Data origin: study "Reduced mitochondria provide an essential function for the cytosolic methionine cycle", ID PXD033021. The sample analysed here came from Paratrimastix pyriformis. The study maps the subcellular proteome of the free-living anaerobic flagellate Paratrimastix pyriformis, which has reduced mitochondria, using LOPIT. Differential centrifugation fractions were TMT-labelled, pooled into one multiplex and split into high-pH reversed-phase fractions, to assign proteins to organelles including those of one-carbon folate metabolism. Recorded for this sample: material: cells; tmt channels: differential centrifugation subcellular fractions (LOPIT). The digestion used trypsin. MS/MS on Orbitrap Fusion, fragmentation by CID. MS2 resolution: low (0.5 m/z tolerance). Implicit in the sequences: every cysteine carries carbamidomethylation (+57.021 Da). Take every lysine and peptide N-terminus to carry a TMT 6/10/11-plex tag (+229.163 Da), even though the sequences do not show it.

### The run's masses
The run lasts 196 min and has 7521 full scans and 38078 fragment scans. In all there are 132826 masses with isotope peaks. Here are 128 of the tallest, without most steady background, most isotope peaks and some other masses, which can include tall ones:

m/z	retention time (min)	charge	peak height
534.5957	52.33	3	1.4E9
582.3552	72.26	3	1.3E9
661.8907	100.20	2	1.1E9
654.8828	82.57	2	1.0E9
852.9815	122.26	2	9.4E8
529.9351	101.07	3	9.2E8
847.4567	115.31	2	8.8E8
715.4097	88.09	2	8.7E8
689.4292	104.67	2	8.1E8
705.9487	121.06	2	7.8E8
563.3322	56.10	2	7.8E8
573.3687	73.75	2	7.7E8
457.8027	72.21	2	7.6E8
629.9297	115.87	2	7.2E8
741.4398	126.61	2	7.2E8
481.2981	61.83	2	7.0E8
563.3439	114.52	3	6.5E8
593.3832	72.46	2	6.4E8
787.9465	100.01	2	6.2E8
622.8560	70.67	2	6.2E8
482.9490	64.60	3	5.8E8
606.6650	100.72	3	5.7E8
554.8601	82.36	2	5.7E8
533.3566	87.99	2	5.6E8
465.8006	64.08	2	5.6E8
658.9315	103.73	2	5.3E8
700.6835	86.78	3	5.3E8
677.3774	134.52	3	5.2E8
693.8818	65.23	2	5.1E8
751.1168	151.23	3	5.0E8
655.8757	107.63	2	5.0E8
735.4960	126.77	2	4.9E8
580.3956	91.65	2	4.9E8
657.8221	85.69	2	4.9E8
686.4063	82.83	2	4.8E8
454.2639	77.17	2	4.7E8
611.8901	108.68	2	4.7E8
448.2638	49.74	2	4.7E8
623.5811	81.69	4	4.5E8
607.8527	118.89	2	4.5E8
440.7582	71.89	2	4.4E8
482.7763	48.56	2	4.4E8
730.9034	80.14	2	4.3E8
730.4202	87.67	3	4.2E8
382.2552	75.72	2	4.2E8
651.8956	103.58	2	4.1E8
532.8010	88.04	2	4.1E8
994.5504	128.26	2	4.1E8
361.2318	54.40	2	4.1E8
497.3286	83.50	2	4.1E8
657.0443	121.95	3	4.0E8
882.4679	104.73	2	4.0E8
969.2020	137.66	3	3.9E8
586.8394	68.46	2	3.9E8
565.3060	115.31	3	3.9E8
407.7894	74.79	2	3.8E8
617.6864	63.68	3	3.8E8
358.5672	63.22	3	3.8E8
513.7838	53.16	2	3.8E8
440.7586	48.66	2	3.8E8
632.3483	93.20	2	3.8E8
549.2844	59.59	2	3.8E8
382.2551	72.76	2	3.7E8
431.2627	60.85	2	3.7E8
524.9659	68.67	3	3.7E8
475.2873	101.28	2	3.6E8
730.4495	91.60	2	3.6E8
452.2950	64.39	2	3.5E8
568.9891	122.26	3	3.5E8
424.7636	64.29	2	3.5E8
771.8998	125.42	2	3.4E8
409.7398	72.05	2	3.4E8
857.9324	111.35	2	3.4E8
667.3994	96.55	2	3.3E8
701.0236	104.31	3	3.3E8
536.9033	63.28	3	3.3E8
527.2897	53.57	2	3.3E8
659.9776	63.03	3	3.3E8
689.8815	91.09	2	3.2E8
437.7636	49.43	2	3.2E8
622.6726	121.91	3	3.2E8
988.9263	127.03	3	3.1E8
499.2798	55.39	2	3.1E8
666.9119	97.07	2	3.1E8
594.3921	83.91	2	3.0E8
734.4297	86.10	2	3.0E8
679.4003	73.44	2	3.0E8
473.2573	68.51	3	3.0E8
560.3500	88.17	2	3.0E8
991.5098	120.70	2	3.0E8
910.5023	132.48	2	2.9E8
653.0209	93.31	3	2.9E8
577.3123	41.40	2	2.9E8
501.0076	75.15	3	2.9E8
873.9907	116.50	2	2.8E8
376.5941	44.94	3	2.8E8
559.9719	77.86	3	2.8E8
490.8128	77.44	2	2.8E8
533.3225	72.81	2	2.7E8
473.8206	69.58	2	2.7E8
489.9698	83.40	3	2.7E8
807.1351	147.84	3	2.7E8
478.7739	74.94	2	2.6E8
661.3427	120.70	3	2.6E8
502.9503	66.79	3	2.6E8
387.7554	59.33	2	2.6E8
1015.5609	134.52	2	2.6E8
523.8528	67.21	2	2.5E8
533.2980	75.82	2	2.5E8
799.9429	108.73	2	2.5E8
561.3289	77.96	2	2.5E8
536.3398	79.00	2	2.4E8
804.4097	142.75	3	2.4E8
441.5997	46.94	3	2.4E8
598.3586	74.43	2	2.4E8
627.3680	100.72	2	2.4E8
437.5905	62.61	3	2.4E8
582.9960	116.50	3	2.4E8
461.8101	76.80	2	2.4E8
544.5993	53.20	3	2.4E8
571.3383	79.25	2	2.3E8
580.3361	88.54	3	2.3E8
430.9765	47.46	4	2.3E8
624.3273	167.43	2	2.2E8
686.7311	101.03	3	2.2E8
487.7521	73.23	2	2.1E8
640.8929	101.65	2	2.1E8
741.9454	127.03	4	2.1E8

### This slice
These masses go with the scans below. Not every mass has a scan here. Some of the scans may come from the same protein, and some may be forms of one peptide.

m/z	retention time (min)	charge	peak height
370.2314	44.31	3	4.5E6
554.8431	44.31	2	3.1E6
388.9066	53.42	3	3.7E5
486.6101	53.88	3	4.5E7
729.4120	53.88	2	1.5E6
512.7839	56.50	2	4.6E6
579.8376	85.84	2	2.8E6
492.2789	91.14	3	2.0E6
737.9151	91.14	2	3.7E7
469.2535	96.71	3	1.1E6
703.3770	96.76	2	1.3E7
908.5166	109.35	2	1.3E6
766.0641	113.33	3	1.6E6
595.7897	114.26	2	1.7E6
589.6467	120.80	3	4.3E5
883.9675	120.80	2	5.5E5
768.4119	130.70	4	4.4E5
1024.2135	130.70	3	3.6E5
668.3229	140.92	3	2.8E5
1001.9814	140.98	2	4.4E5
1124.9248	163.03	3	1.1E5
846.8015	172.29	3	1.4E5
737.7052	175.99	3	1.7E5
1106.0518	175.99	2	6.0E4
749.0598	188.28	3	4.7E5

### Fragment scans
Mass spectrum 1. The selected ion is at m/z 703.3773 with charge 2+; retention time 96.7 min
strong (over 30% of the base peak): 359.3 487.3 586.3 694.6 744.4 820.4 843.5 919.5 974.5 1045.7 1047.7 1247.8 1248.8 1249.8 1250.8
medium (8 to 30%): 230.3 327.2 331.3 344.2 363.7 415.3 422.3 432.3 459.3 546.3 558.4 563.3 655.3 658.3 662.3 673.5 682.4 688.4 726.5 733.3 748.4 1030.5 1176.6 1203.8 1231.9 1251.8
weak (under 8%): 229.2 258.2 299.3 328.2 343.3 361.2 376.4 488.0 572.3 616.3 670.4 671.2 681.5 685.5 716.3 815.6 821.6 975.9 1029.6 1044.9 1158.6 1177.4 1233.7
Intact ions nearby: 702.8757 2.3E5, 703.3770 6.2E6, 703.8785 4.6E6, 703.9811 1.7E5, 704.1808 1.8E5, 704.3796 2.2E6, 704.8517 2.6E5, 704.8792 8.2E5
Best match: EQVSAVMAWR
Confidence: confident
Protein: Methionine gamma-lyase (PAPYR_5066, A0ABQ8UQM8)
Peaks accounted for:
a1: 331.3
y2-H2O: 343.3
y2-NH3: 344.2
b1: 359.3
y2: 361.2
y3-NH3: 415.3
y3: 432.3
a2: 459.3
b2: 487.3
y4-NH3: 546.3
a3: 558.4
y4: 563.3
b3: 586.3
b4-H2O: 655.3
y5: 662.3
b4: 673.5
prec-H2O++: 694.6
y6-NH3: 716.3
b5-H2O: 726.5
y6: 733.3
b5: 744.4
a6: 815.6
y7: 820.4
y7 13C: 821.6
b6: 843.5
y8: 919.5
b7: 974.5
y9-H2O: 1029.6
y9-NH3: 1030.5
b8: 1045.7
y9: 1047.7

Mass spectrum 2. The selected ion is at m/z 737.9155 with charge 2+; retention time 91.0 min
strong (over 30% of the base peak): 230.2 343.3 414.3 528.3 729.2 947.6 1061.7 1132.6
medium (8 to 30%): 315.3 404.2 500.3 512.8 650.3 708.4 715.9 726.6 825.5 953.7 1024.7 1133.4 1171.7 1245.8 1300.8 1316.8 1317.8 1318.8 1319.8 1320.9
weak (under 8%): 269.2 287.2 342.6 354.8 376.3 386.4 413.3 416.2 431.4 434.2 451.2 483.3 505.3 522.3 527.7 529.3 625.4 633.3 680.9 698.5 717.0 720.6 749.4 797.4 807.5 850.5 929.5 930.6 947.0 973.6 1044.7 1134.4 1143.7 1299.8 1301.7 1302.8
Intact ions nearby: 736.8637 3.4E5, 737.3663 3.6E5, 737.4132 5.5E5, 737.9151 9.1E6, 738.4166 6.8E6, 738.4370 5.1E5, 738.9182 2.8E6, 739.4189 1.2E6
Best match: IANPTVQAFER
Confidence: confident
Protein: Methionine gamma-lyase (PAPYR_5066, A0ABQ8UQM8)
Peaks accounted for:
y2-NH3: 287.2
a1: 315.3
b1: 343.3
a2: 386.4
b2: 414.3
y3: 451.2
a3: 500.3
y4-NH3: 505.3
y4: 522.3
b3: 528.3
b3 13C: 529.3
b4: 625.4
y5: 650.3
a5: 698.5
b5-H2O: 708.4
b5: 726.6
prec-H2O++: 729.2
y6: 749.4
b6-H2O: 807.5
b6: 825.5
y7: 850.5
y8-H2O: 929.5
y8: 947.6
b7: 953.7
b8: 1024.7
y9-NH3: 1044.7
y9: 1061.7
y10: 1132.6
b9: 1171.7
b10: 1300.8
b10 13C: 1301.7

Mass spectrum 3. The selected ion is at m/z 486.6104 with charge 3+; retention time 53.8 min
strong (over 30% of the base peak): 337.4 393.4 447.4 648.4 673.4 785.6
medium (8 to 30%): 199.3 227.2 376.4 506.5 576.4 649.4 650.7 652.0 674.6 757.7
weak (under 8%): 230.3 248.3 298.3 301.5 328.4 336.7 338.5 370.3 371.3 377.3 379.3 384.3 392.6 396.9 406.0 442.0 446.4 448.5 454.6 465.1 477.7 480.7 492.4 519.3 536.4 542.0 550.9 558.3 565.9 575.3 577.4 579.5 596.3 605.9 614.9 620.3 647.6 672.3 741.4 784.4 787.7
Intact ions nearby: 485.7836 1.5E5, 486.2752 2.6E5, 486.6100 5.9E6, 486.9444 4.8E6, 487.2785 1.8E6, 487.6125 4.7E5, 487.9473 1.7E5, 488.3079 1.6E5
Best match: AFAEHPEAK
Confidence: confident
Protein: Methionine gamma-lyase (PAPYR_5066, A0ABQ8UQM8)
Peaks accounted for:
y4++: 337.4
y1: 376.4
y1 13C: 377.3
b5++: 393.4
y5-H2O++: 396.9
y5++: 406.0
b6++: 442.0
y2: 447.4
prec-H2O+++: 480.7
b3: 519.3
b8++: 542.0
y3-H2O: 558.3
y3: 576.4
y3 13C: 577.4
b4: 648.4
b4 13C: 649.4
y4: 673.4
b5: 785.6

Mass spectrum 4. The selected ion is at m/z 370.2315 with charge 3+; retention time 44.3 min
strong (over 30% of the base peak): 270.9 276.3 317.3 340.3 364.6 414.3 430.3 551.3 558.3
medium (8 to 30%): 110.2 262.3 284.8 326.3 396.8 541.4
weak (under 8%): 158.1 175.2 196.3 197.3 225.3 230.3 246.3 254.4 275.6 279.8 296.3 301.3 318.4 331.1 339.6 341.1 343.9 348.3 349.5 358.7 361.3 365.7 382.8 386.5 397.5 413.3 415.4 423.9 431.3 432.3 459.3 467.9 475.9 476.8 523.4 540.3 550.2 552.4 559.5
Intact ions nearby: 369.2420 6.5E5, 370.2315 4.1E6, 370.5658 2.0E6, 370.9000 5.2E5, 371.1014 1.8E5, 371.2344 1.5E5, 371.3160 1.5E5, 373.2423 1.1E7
Best match: ALHQLAAR
Confidence: confident
Protein: von Willebrand factor type A domain protein (PAPYR_825, A0ABQ8UZ18)
Peaks accounted for:
Imm-H: 110.2
y1: 175.2
y2: 246.3
b3++: 276.3
y5++: 279.8
b1: 301.3
y3: 317.3
b4++: 340.3
y6++: 348.3
prec-H2O+++: 364.6
b5++: 396.8
b2: 414.3
b2 13C: 415.4
y4: 430.3
y4 13C: 431.3
b7++: 467.9
a3: 523.4
y5-NH3: 541.4
b3: 551.3
b3 13C: 552.4
y5: 558.3
y5 13C: 559.5

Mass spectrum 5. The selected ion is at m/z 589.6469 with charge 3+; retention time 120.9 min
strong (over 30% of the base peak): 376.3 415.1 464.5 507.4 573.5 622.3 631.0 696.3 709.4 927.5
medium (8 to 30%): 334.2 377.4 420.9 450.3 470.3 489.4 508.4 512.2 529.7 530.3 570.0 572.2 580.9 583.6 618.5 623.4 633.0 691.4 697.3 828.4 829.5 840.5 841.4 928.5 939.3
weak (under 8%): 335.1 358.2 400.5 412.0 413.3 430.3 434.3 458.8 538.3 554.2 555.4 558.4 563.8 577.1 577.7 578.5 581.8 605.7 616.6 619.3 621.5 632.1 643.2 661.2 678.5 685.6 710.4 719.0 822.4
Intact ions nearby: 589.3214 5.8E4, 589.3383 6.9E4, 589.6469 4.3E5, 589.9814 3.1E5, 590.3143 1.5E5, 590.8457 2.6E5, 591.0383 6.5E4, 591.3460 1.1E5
Best match: DLCPLVMSDMK
Confidence: confident
Protein: Vps51 (PAPYR_5388, A0ABQ8UI03)
Peaks accounted for:
y1: 376.3
y1 13C: 377.4
b5++: 415.1
y5++: 420.9
a2: 430.3
b6++: 464.5
y6++: 470.3
y2-H2O: 489.4
y2: 507.4
y2 13C: 508.4
b7++: 529.7
b8++: 573.5
b3: 618.5
b3 13C: 619.3
y3: 622.3
y3 13C: 623.4
b9++: 631.0
y4-H2O: 691.4
b10++: 696.3
y4: 709.4
y4 13C: 710.4
y5-H2O: 822.4
b5: 828.4
y5: 840.5
y5 13C: 841.4
b6: 927.5
b6 13C: 928.5

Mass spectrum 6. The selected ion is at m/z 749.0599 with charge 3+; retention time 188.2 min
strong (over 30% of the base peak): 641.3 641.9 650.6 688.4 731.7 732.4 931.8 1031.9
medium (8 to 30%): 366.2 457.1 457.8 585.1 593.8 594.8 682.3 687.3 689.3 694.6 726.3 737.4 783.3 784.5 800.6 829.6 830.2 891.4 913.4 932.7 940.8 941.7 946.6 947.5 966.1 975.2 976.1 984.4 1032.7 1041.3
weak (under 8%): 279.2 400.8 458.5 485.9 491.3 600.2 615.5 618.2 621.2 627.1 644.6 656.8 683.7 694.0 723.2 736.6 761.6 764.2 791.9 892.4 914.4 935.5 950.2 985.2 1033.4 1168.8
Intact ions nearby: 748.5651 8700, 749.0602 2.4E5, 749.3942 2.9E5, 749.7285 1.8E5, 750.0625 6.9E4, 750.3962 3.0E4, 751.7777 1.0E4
Best match: AGDTILIGDTLYGCTVSLF
Confidence: probable
Protein: Methionine gamma-lyase (PAPYR_5066, A0ABQ8UQM8)
Peaks accounted for:
y2: 279.2
y3: 366.2
b10++: 593.8
b11-H2O++: 641.3
b11++: 650.6
b5: 687.3
y6: 726.3
b12++: 732.4
y7: 783.3
y7 13C: 784.5
b6: 800.6
b15++: 891.4
b7: 913.4
b7 13C: 914.4
b16-H2O++: 931.8
b16++: 940.8
y8: 946.6
y8 13C: 947.5
b17-H2O++: 975.2
b17++: 984.4
b18-H2O++: 1031.9

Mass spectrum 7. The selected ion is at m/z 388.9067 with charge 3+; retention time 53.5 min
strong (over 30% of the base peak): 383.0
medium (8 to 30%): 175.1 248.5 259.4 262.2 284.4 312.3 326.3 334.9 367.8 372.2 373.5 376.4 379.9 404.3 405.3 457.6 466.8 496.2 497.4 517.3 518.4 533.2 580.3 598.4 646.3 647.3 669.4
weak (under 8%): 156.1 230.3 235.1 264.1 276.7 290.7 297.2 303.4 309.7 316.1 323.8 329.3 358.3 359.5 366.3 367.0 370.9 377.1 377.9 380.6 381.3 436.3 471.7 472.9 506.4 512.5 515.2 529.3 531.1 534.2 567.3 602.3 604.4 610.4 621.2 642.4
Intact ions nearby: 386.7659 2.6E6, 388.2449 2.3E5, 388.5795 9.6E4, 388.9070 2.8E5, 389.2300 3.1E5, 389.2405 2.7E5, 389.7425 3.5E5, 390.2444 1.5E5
Best match: VPATALAHR
Confidence: confident
Protein: Uncharacterized protein (PAPYR_7827, A0ABQ8UC00)
Peaks accounted for:
y1: 175.1
y4++: 248.5
y5++: 284.4
y2: 312.3
b1: 329.3
y6++: 334.9
y4: 496.2
y5: 567.3
b4: 598.4
b5: 669.4

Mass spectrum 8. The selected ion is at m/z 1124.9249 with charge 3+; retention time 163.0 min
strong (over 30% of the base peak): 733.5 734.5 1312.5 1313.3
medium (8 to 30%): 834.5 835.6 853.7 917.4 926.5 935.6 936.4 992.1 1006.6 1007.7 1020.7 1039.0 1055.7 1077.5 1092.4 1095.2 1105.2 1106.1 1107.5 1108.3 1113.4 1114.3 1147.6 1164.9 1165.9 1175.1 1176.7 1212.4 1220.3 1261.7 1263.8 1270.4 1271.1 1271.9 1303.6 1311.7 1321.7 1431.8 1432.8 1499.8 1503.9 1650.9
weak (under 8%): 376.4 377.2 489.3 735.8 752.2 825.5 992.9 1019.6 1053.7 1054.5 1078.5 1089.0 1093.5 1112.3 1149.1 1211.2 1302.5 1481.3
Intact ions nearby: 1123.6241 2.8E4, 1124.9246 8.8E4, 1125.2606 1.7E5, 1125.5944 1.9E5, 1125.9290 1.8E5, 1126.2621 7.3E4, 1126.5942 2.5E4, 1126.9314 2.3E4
Best match: IM[Oxidation]ANIEEAAGSVAFGSGMGAVSAATTPFLK
Confidence: probable
Protein: Methionine gamma-lyase (PAPYR_5066, A0ABQ8UQM8)
Peaks accounted for:
y1: 376.4
y2: 489.3
y4: 733.5
y4 13C: 734.5
y5: 834.5
y5 13C: 835.6
y6: 935.6
y17++: 936.4
y7: 1006.6
b20++ or y20-H2O++: 1055.7
y8: 1077.5
y8 13C: 1078.5
b21++: 1105.2
y9-NH3: 1147.6
y9: 1164.9
b23-H2O++: 1175.1
y10: 1263.8
b25++: 1270.4
b26-H2O++: 1311.7
b12: 1431.8

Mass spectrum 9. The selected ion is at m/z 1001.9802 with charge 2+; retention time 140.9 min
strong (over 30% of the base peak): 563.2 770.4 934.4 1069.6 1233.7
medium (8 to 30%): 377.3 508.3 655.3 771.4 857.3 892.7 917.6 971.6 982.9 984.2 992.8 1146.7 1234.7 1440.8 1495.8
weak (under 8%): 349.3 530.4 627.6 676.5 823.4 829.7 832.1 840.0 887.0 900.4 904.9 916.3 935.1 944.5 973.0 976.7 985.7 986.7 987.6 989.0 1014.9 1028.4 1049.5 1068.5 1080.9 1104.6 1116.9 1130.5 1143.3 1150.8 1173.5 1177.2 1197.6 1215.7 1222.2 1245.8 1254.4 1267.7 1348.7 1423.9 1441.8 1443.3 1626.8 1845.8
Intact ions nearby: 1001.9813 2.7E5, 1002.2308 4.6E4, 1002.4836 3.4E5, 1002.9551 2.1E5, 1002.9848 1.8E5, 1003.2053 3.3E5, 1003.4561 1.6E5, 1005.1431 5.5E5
Best match: FMFDSPDQGADLFAGR
Confidence: confident
Protein: Methionine gamma-lyase (PAPYR_5066, A0ABQ8UQM8)
Peaks accounted for:
a1: 349.3
b1: 377.3
b2: 508.3
y5: 563.2
a3: 627.6
b3: 655.3
b4: 770.4
b4 13C: 771.4
b5: 857.3
y9-NH3: 917.6
y9: 934.4
prec-H2O++: 992.8
y10: 1049.5
b7: 1069.6
y11: 1146.7
b8: 1197.6
y12-H2O: 1215.7
y12: 1233.7
y12 13C: 1234.7
b9: 1254.4
y13: 1348.7
b11: 1440.8
b11 13C: 1441.8
y14: 1495.8
y15: 1626.8

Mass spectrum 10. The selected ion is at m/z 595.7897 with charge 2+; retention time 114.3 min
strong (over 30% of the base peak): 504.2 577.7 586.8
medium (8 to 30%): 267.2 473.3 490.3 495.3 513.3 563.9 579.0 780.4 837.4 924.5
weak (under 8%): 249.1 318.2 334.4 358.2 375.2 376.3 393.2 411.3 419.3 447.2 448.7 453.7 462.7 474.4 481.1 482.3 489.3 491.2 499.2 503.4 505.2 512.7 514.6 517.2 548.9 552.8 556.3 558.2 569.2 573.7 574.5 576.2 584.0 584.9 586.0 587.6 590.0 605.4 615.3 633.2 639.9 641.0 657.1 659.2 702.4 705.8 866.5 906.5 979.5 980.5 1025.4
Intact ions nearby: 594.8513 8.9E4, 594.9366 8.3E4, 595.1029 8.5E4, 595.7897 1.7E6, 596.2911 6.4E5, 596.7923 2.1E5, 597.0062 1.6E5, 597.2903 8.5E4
Best match: QMSGFGSTF
Confidence: confident
Protein: Methionine gamma-lyase (PAPYR_5066, A0ABQ8UQM8)
Peaks accounted for:
y2: 267.2
y4-H2O: 393.2
y4: 411.3
b2: 489.3
b3: 576.2
prec-H2O++: 586.8
a4: 605.4
b4: 633.2
y7: 702.4
b5: 780.4
b6: 837.4
b7-H2O: 906.5
b7: 924.5
b8: 1025.4

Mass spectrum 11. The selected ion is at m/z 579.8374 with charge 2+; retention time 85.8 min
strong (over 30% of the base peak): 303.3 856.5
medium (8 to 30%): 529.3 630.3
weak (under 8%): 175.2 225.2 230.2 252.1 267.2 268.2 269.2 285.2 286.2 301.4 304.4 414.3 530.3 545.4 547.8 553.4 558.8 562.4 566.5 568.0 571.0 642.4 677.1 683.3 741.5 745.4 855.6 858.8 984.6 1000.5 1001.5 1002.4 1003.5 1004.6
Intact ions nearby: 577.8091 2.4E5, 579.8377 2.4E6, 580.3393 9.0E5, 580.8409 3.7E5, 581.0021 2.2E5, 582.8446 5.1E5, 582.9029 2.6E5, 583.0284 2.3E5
Best match: ALDLVDQR
Confidence: confident
Protein: Methionine gamma-lyase (PAPYR_5066, A0ABQ8UQM8)
Peaks accounted for:
y2-H2O: 285.2
y2-NH3: 286.2
y2: 303.3
b3: 529.3
b3 13C: 530.3
prec-H2O++: 571.0
y5: 630.3
b4: 642.4
b5: 741.5
b6: 856.5
y7: 858.8

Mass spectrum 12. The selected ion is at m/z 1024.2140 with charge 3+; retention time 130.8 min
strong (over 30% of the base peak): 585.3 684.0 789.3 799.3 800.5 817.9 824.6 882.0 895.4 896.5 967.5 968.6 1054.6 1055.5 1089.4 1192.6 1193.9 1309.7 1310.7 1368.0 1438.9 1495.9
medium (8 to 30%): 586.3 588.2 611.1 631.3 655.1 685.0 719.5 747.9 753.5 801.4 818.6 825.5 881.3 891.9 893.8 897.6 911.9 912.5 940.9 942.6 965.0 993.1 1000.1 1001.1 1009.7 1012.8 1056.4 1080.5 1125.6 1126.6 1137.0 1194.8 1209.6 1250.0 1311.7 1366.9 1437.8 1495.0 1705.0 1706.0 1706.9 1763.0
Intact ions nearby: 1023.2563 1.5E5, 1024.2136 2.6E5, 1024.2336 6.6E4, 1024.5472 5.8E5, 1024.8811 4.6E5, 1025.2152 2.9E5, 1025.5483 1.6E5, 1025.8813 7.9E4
Best match: ELLPAAAPTVGGMGPLGPSASPAPAEAGQAR
Confidence: confident
Protein: Vps51 (PAPYR_5388, A0ABQ8UI03)
Peaks accounted for:
b3: 585.3
b3 13C: 586.3
y6: 631.3
y15++: 684.0
b13++: 719.5
b5: 753.5
y17++: 789.3
y8: 799.3
b6: 824.6
b6 13C: 825.5
b17++: 882.0
b7: 895.4
y20++: 911.9
y10: 967.5
b20-H2O++: 1000.1
y11: 1054.6
y11 13C: 1055.5
y12: 1125.6
y12 13C: 1126.6
b23++: 1137.0
b10: 1192.6
y14: 1309.7
b13: 1437.8
b16: 1705.0
b16 13C: 1706.0

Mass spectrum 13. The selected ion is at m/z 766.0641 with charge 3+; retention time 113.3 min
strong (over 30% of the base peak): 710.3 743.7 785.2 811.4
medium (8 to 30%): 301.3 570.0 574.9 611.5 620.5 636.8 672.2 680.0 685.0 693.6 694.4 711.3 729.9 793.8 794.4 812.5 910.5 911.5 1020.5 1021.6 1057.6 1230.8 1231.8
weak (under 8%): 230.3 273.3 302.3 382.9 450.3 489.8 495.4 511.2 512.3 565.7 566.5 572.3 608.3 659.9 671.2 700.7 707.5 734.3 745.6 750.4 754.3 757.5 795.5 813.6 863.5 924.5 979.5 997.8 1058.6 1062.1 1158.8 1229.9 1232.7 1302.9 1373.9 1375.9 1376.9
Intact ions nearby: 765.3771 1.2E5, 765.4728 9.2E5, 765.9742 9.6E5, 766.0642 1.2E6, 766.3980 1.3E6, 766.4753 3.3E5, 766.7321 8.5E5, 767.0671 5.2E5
Best match: HGALVGVDCTFVTPYFQR
Confidence: confident
Protein: Methionine gamma-lyase (PAPYR_5066, A0ABQ8UQM8)
Peaks accounted for:
b6++: 382.9
y3: 450.3
b8++: 489.8
b3: 495.4
b9++: 570.0
b4: 608.3
b10-H2O++: 611.5
b10++: 620.5
y10++: 659.9
b11-H2O++: 685.0
b5: 707.5
y5: 710.3
y5 13C: 711.3
b12++: 743.7
b13-H2O++: 785.2
b13++: 793.8
y6: 811.4
y6 13C: 812.5
b7: 863.5
y7: 910.5
y7 13C: 911.5
b16++: 997.8
y8: 1057.6
y8 13C: 1058.6
y9: 1158.8

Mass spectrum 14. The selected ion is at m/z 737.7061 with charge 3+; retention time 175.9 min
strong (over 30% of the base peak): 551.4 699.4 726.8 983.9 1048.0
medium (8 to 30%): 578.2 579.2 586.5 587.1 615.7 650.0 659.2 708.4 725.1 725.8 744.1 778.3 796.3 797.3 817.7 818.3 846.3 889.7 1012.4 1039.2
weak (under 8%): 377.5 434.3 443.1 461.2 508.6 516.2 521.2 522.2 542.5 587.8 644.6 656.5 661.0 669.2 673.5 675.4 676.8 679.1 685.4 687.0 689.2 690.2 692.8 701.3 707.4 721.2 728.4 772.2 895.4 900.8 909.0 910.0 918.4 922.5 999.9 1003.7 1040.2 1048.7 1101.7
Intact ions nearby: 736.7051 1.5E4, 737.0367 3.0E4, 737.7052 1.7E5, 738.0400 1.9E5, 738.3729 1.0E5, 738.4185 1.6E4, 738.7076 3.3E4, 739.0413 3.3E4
Best match: IMANIEEAAGSVAFGSGMGAV
Confidence: probable
Protein: Methionine gamma-lyase (PAPYR_5066, A0ABQ8UQM8)
Peaks accounted for:
y6: 521.2
b8++: 551.4
y7: 578.2
y7 13C: 579.2
b10++: 615.7
b4: 659.2
b12-H2O++: 699.4
b12++: 708.4
y8: 725.1
b13++: 744.1
b5: 772.2
y9-H2O: 778.3
y9: 796.3
b14++: 817.7
b15++: 846.3
b16++: 889.7
y10: 895.4
b18++: 983.9
b7-H2O or b19++: 1012.4
y12: 1039.2
y12 13C: 1040.2
b20++: 1048.0

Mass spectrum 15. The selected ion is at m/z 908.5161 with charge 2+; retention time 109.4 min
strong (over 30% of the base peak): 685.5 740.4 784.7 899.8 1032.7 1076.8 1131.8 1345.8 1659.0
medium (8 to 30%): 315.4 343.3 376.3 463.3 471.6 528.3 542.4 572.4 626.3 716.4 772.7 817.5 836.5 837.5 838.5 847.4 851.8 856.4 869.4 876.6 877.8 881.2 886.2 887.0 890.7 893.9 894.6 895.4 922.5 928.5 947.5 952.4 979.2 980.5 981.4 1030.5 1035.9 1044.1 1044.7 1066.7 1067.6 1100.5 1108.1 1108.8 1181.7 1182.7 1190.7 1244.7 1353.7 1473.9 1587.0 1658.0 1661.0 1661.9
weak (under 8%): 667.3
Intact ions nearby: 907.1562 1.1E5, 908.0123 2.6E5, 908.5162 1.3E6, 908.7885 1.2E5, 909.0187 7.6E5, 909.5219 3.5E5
Best match: LQTLVYENYSK
Confidence: confident
Protein: Vps51 (PAPYR_5388, A0ABQ8UI03)
Peaks accounted for:
a1: 315.4
b1: 343.3
y1: 376.3
y2: 463.3
b2: 471.6
b3: 572.4
y3: 626.3
b4-H2O: 667.3
b4: 685.5
y4: 740.4
b5: 784.7
y5: 869.4
prec-H2O++: 899.8
b6: 947.5
y6: 1032.7
b7: 1076.8
y7: 1131.8
b8: 1190.7
y8: 1244.7
y9: 1345.8
b9: 1353.7
y10: 1473.9

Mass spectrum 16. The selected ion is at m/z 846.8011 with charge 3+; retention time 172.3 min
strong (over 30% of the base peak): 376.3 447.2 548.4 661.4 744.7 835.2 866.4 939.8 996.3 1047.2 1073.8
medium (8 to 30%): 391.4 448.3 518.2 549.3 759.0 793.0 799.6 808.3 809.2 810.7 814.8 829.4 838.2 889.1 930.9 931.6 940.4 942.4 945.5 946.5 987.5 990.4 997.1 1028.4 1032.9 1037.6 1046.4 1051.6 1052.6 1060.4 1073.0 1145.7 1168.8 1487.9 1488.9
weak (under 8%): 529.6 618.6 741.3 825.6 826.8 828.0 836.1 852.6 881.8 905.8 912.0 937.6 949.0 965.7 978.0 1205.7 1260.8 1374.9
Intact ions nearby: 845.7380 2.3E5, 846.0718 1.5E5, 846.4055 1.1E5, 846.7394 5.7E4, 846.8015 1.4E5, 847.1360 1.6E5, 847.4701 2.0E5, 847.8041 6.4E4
Best match: VSITEWSIDNINEFLTAK
Confidence: confident
Protein: Battenin (PAPYR_4760, A0ABQ8ULC4)
Peaks accounted for:
y1: 376.3
y2: 447.2
y2 13C: 448.3
y3: 548.4
y3 13C: 549.3
y4: 661.4
b5-H2O: 741.3
b11++: 744.7
y5: 808.3
b13++: 866.4
y6: 937.6
b14++: 939.8
b6: 945.5
b6 13C: 946.5
b15++: 996.3
b16-H2O++: 1037.6
b16++: 1046.4
y7: 1051.6
b17-H2O++: 1073.0
b8: 1145.7
b10: 1374.9
b11: 1487.9
b11 13C: 1488.9

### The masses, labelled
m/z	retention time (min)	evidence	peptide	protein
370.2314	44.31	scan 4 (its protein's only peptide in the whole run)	ALHQLAAR	von Willebrand factor type A domain protein (A0ABQ8UZ18) (rests on one peptide)
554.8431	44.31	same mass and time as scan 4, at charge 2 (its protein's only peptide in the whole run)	ALHQLAAR	von Willebrand factor type A domain protein (A0ABQ8UZ18) (rests on one peptide)
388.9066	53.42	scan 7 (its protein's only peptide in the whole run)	VPATALAHR	Uncharacterized protein (A0ABQ8UC00) (rests on one peptide)
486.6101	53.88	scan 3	AFAEHPEAK	Methionine gamma-lyase (A0ABQ8UQM8)
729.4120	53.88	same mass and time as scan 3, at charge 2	AFAEHPEAK	Methionine gamma-lyase (A0ABQ8UQM8)
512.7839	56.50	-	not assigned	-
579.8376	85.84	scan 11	ALDLVDQR	Methionine gamma-lyase (A0ABQ8UQM8)
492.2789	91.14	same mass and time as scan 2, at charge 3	IANPTVQAFER	Methionine gamma-lyase (A0ABQ8UQM8)
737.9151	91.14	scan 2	IANPTVQAFER	Methionine gamma-lyase (A0ABQ8UQM8)
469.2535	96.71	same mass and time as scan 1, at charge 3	EQVSAVMAWR	Methionine gamma-lyase (A0ABQ8UQM8)
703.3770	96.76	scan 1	EQVSAVMAWR	Methionine gamma-lyase (A0ABQ8UQM8)
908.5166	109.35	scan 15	LQTLVYENYSK	Vps51 (A0ABQ8UI03)
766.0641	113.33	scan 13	HGALVGVDCTFVTPYFQR	Methionine gamma-lyase (A0ABQ8UQM8)
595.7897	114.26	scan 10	QMSGFGSTF	Methionine gamma-lyase (A0ABQ8UQM8)
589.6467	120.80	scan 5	DLCPLVMSDMK	Vps51 (A0ABQ8UI03)
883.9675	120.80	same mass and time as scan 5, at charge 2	DLCPLVMSDMK	Vps51 (A0ABQ8UI03)
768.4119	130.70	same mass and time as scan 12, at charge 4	ELLPAAAPTVGGMGPLGPSASPAPAEAGQAR	Vps51 (A0ABQ8UI03)
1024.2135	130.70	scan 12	ELLPAAAPTVGGMGPLGPSASPAPAEAGQAR	Vps51 (A0ABQ8UI03)
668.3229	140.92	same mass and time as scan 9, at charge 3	FMFDSPDQGADLFAGR	Methionine gamma-lyase (A0ABQ8UQM8)
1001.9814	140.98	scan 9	FMFDSPDQGADLFAGR	Methionine gamma-lyase (A0ABQ8UQM8)
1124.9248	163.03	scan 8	IM[Oxidation]ANIEEAAGSVAFGSGMGAVSAATTPFLK	Methionine gamma-lyase (A0ABQ8UQM8)
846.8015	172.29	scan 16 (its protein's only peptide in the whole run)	VSITEWSIDNINEFLTAK	Battenin (A0ABQ8ULC4) (rests on one peptide)
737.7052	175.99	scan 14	IMANIEEAAGSVAFGSGMGAV	Methionine gamma-lyase (A0ABQ8UQM8)
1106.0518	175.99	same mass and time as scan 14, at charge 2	IMANIEEAAGSVAFGSGMGAV	Methionine gamma-lyase (A0ABQ8UQM8)
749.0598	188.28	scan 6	AGDTILIGDTLYGCTVSLF	Methionine gamma-lyase (A0ABQ8UQM8)

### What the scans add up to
- Scans 1, 2, 3, 6, 8, 9, 10, 11, 13 and 14: 10 peptides of Methionine gamma-lyase (PAPYR_5066, A0ABQ8UQM8). These scans cover residues 88-103, 112-171, 196-204, 231-248, 282-291, 357-365 and 442-449 of its 450 residues.
- Scans 5, 12 and 15: 3 peptides of Vps51 (PAPYR_5388, A0ABQ8UI03). These scans cover residues 76-86, 596-606 and 922-952 of its 1069 residues.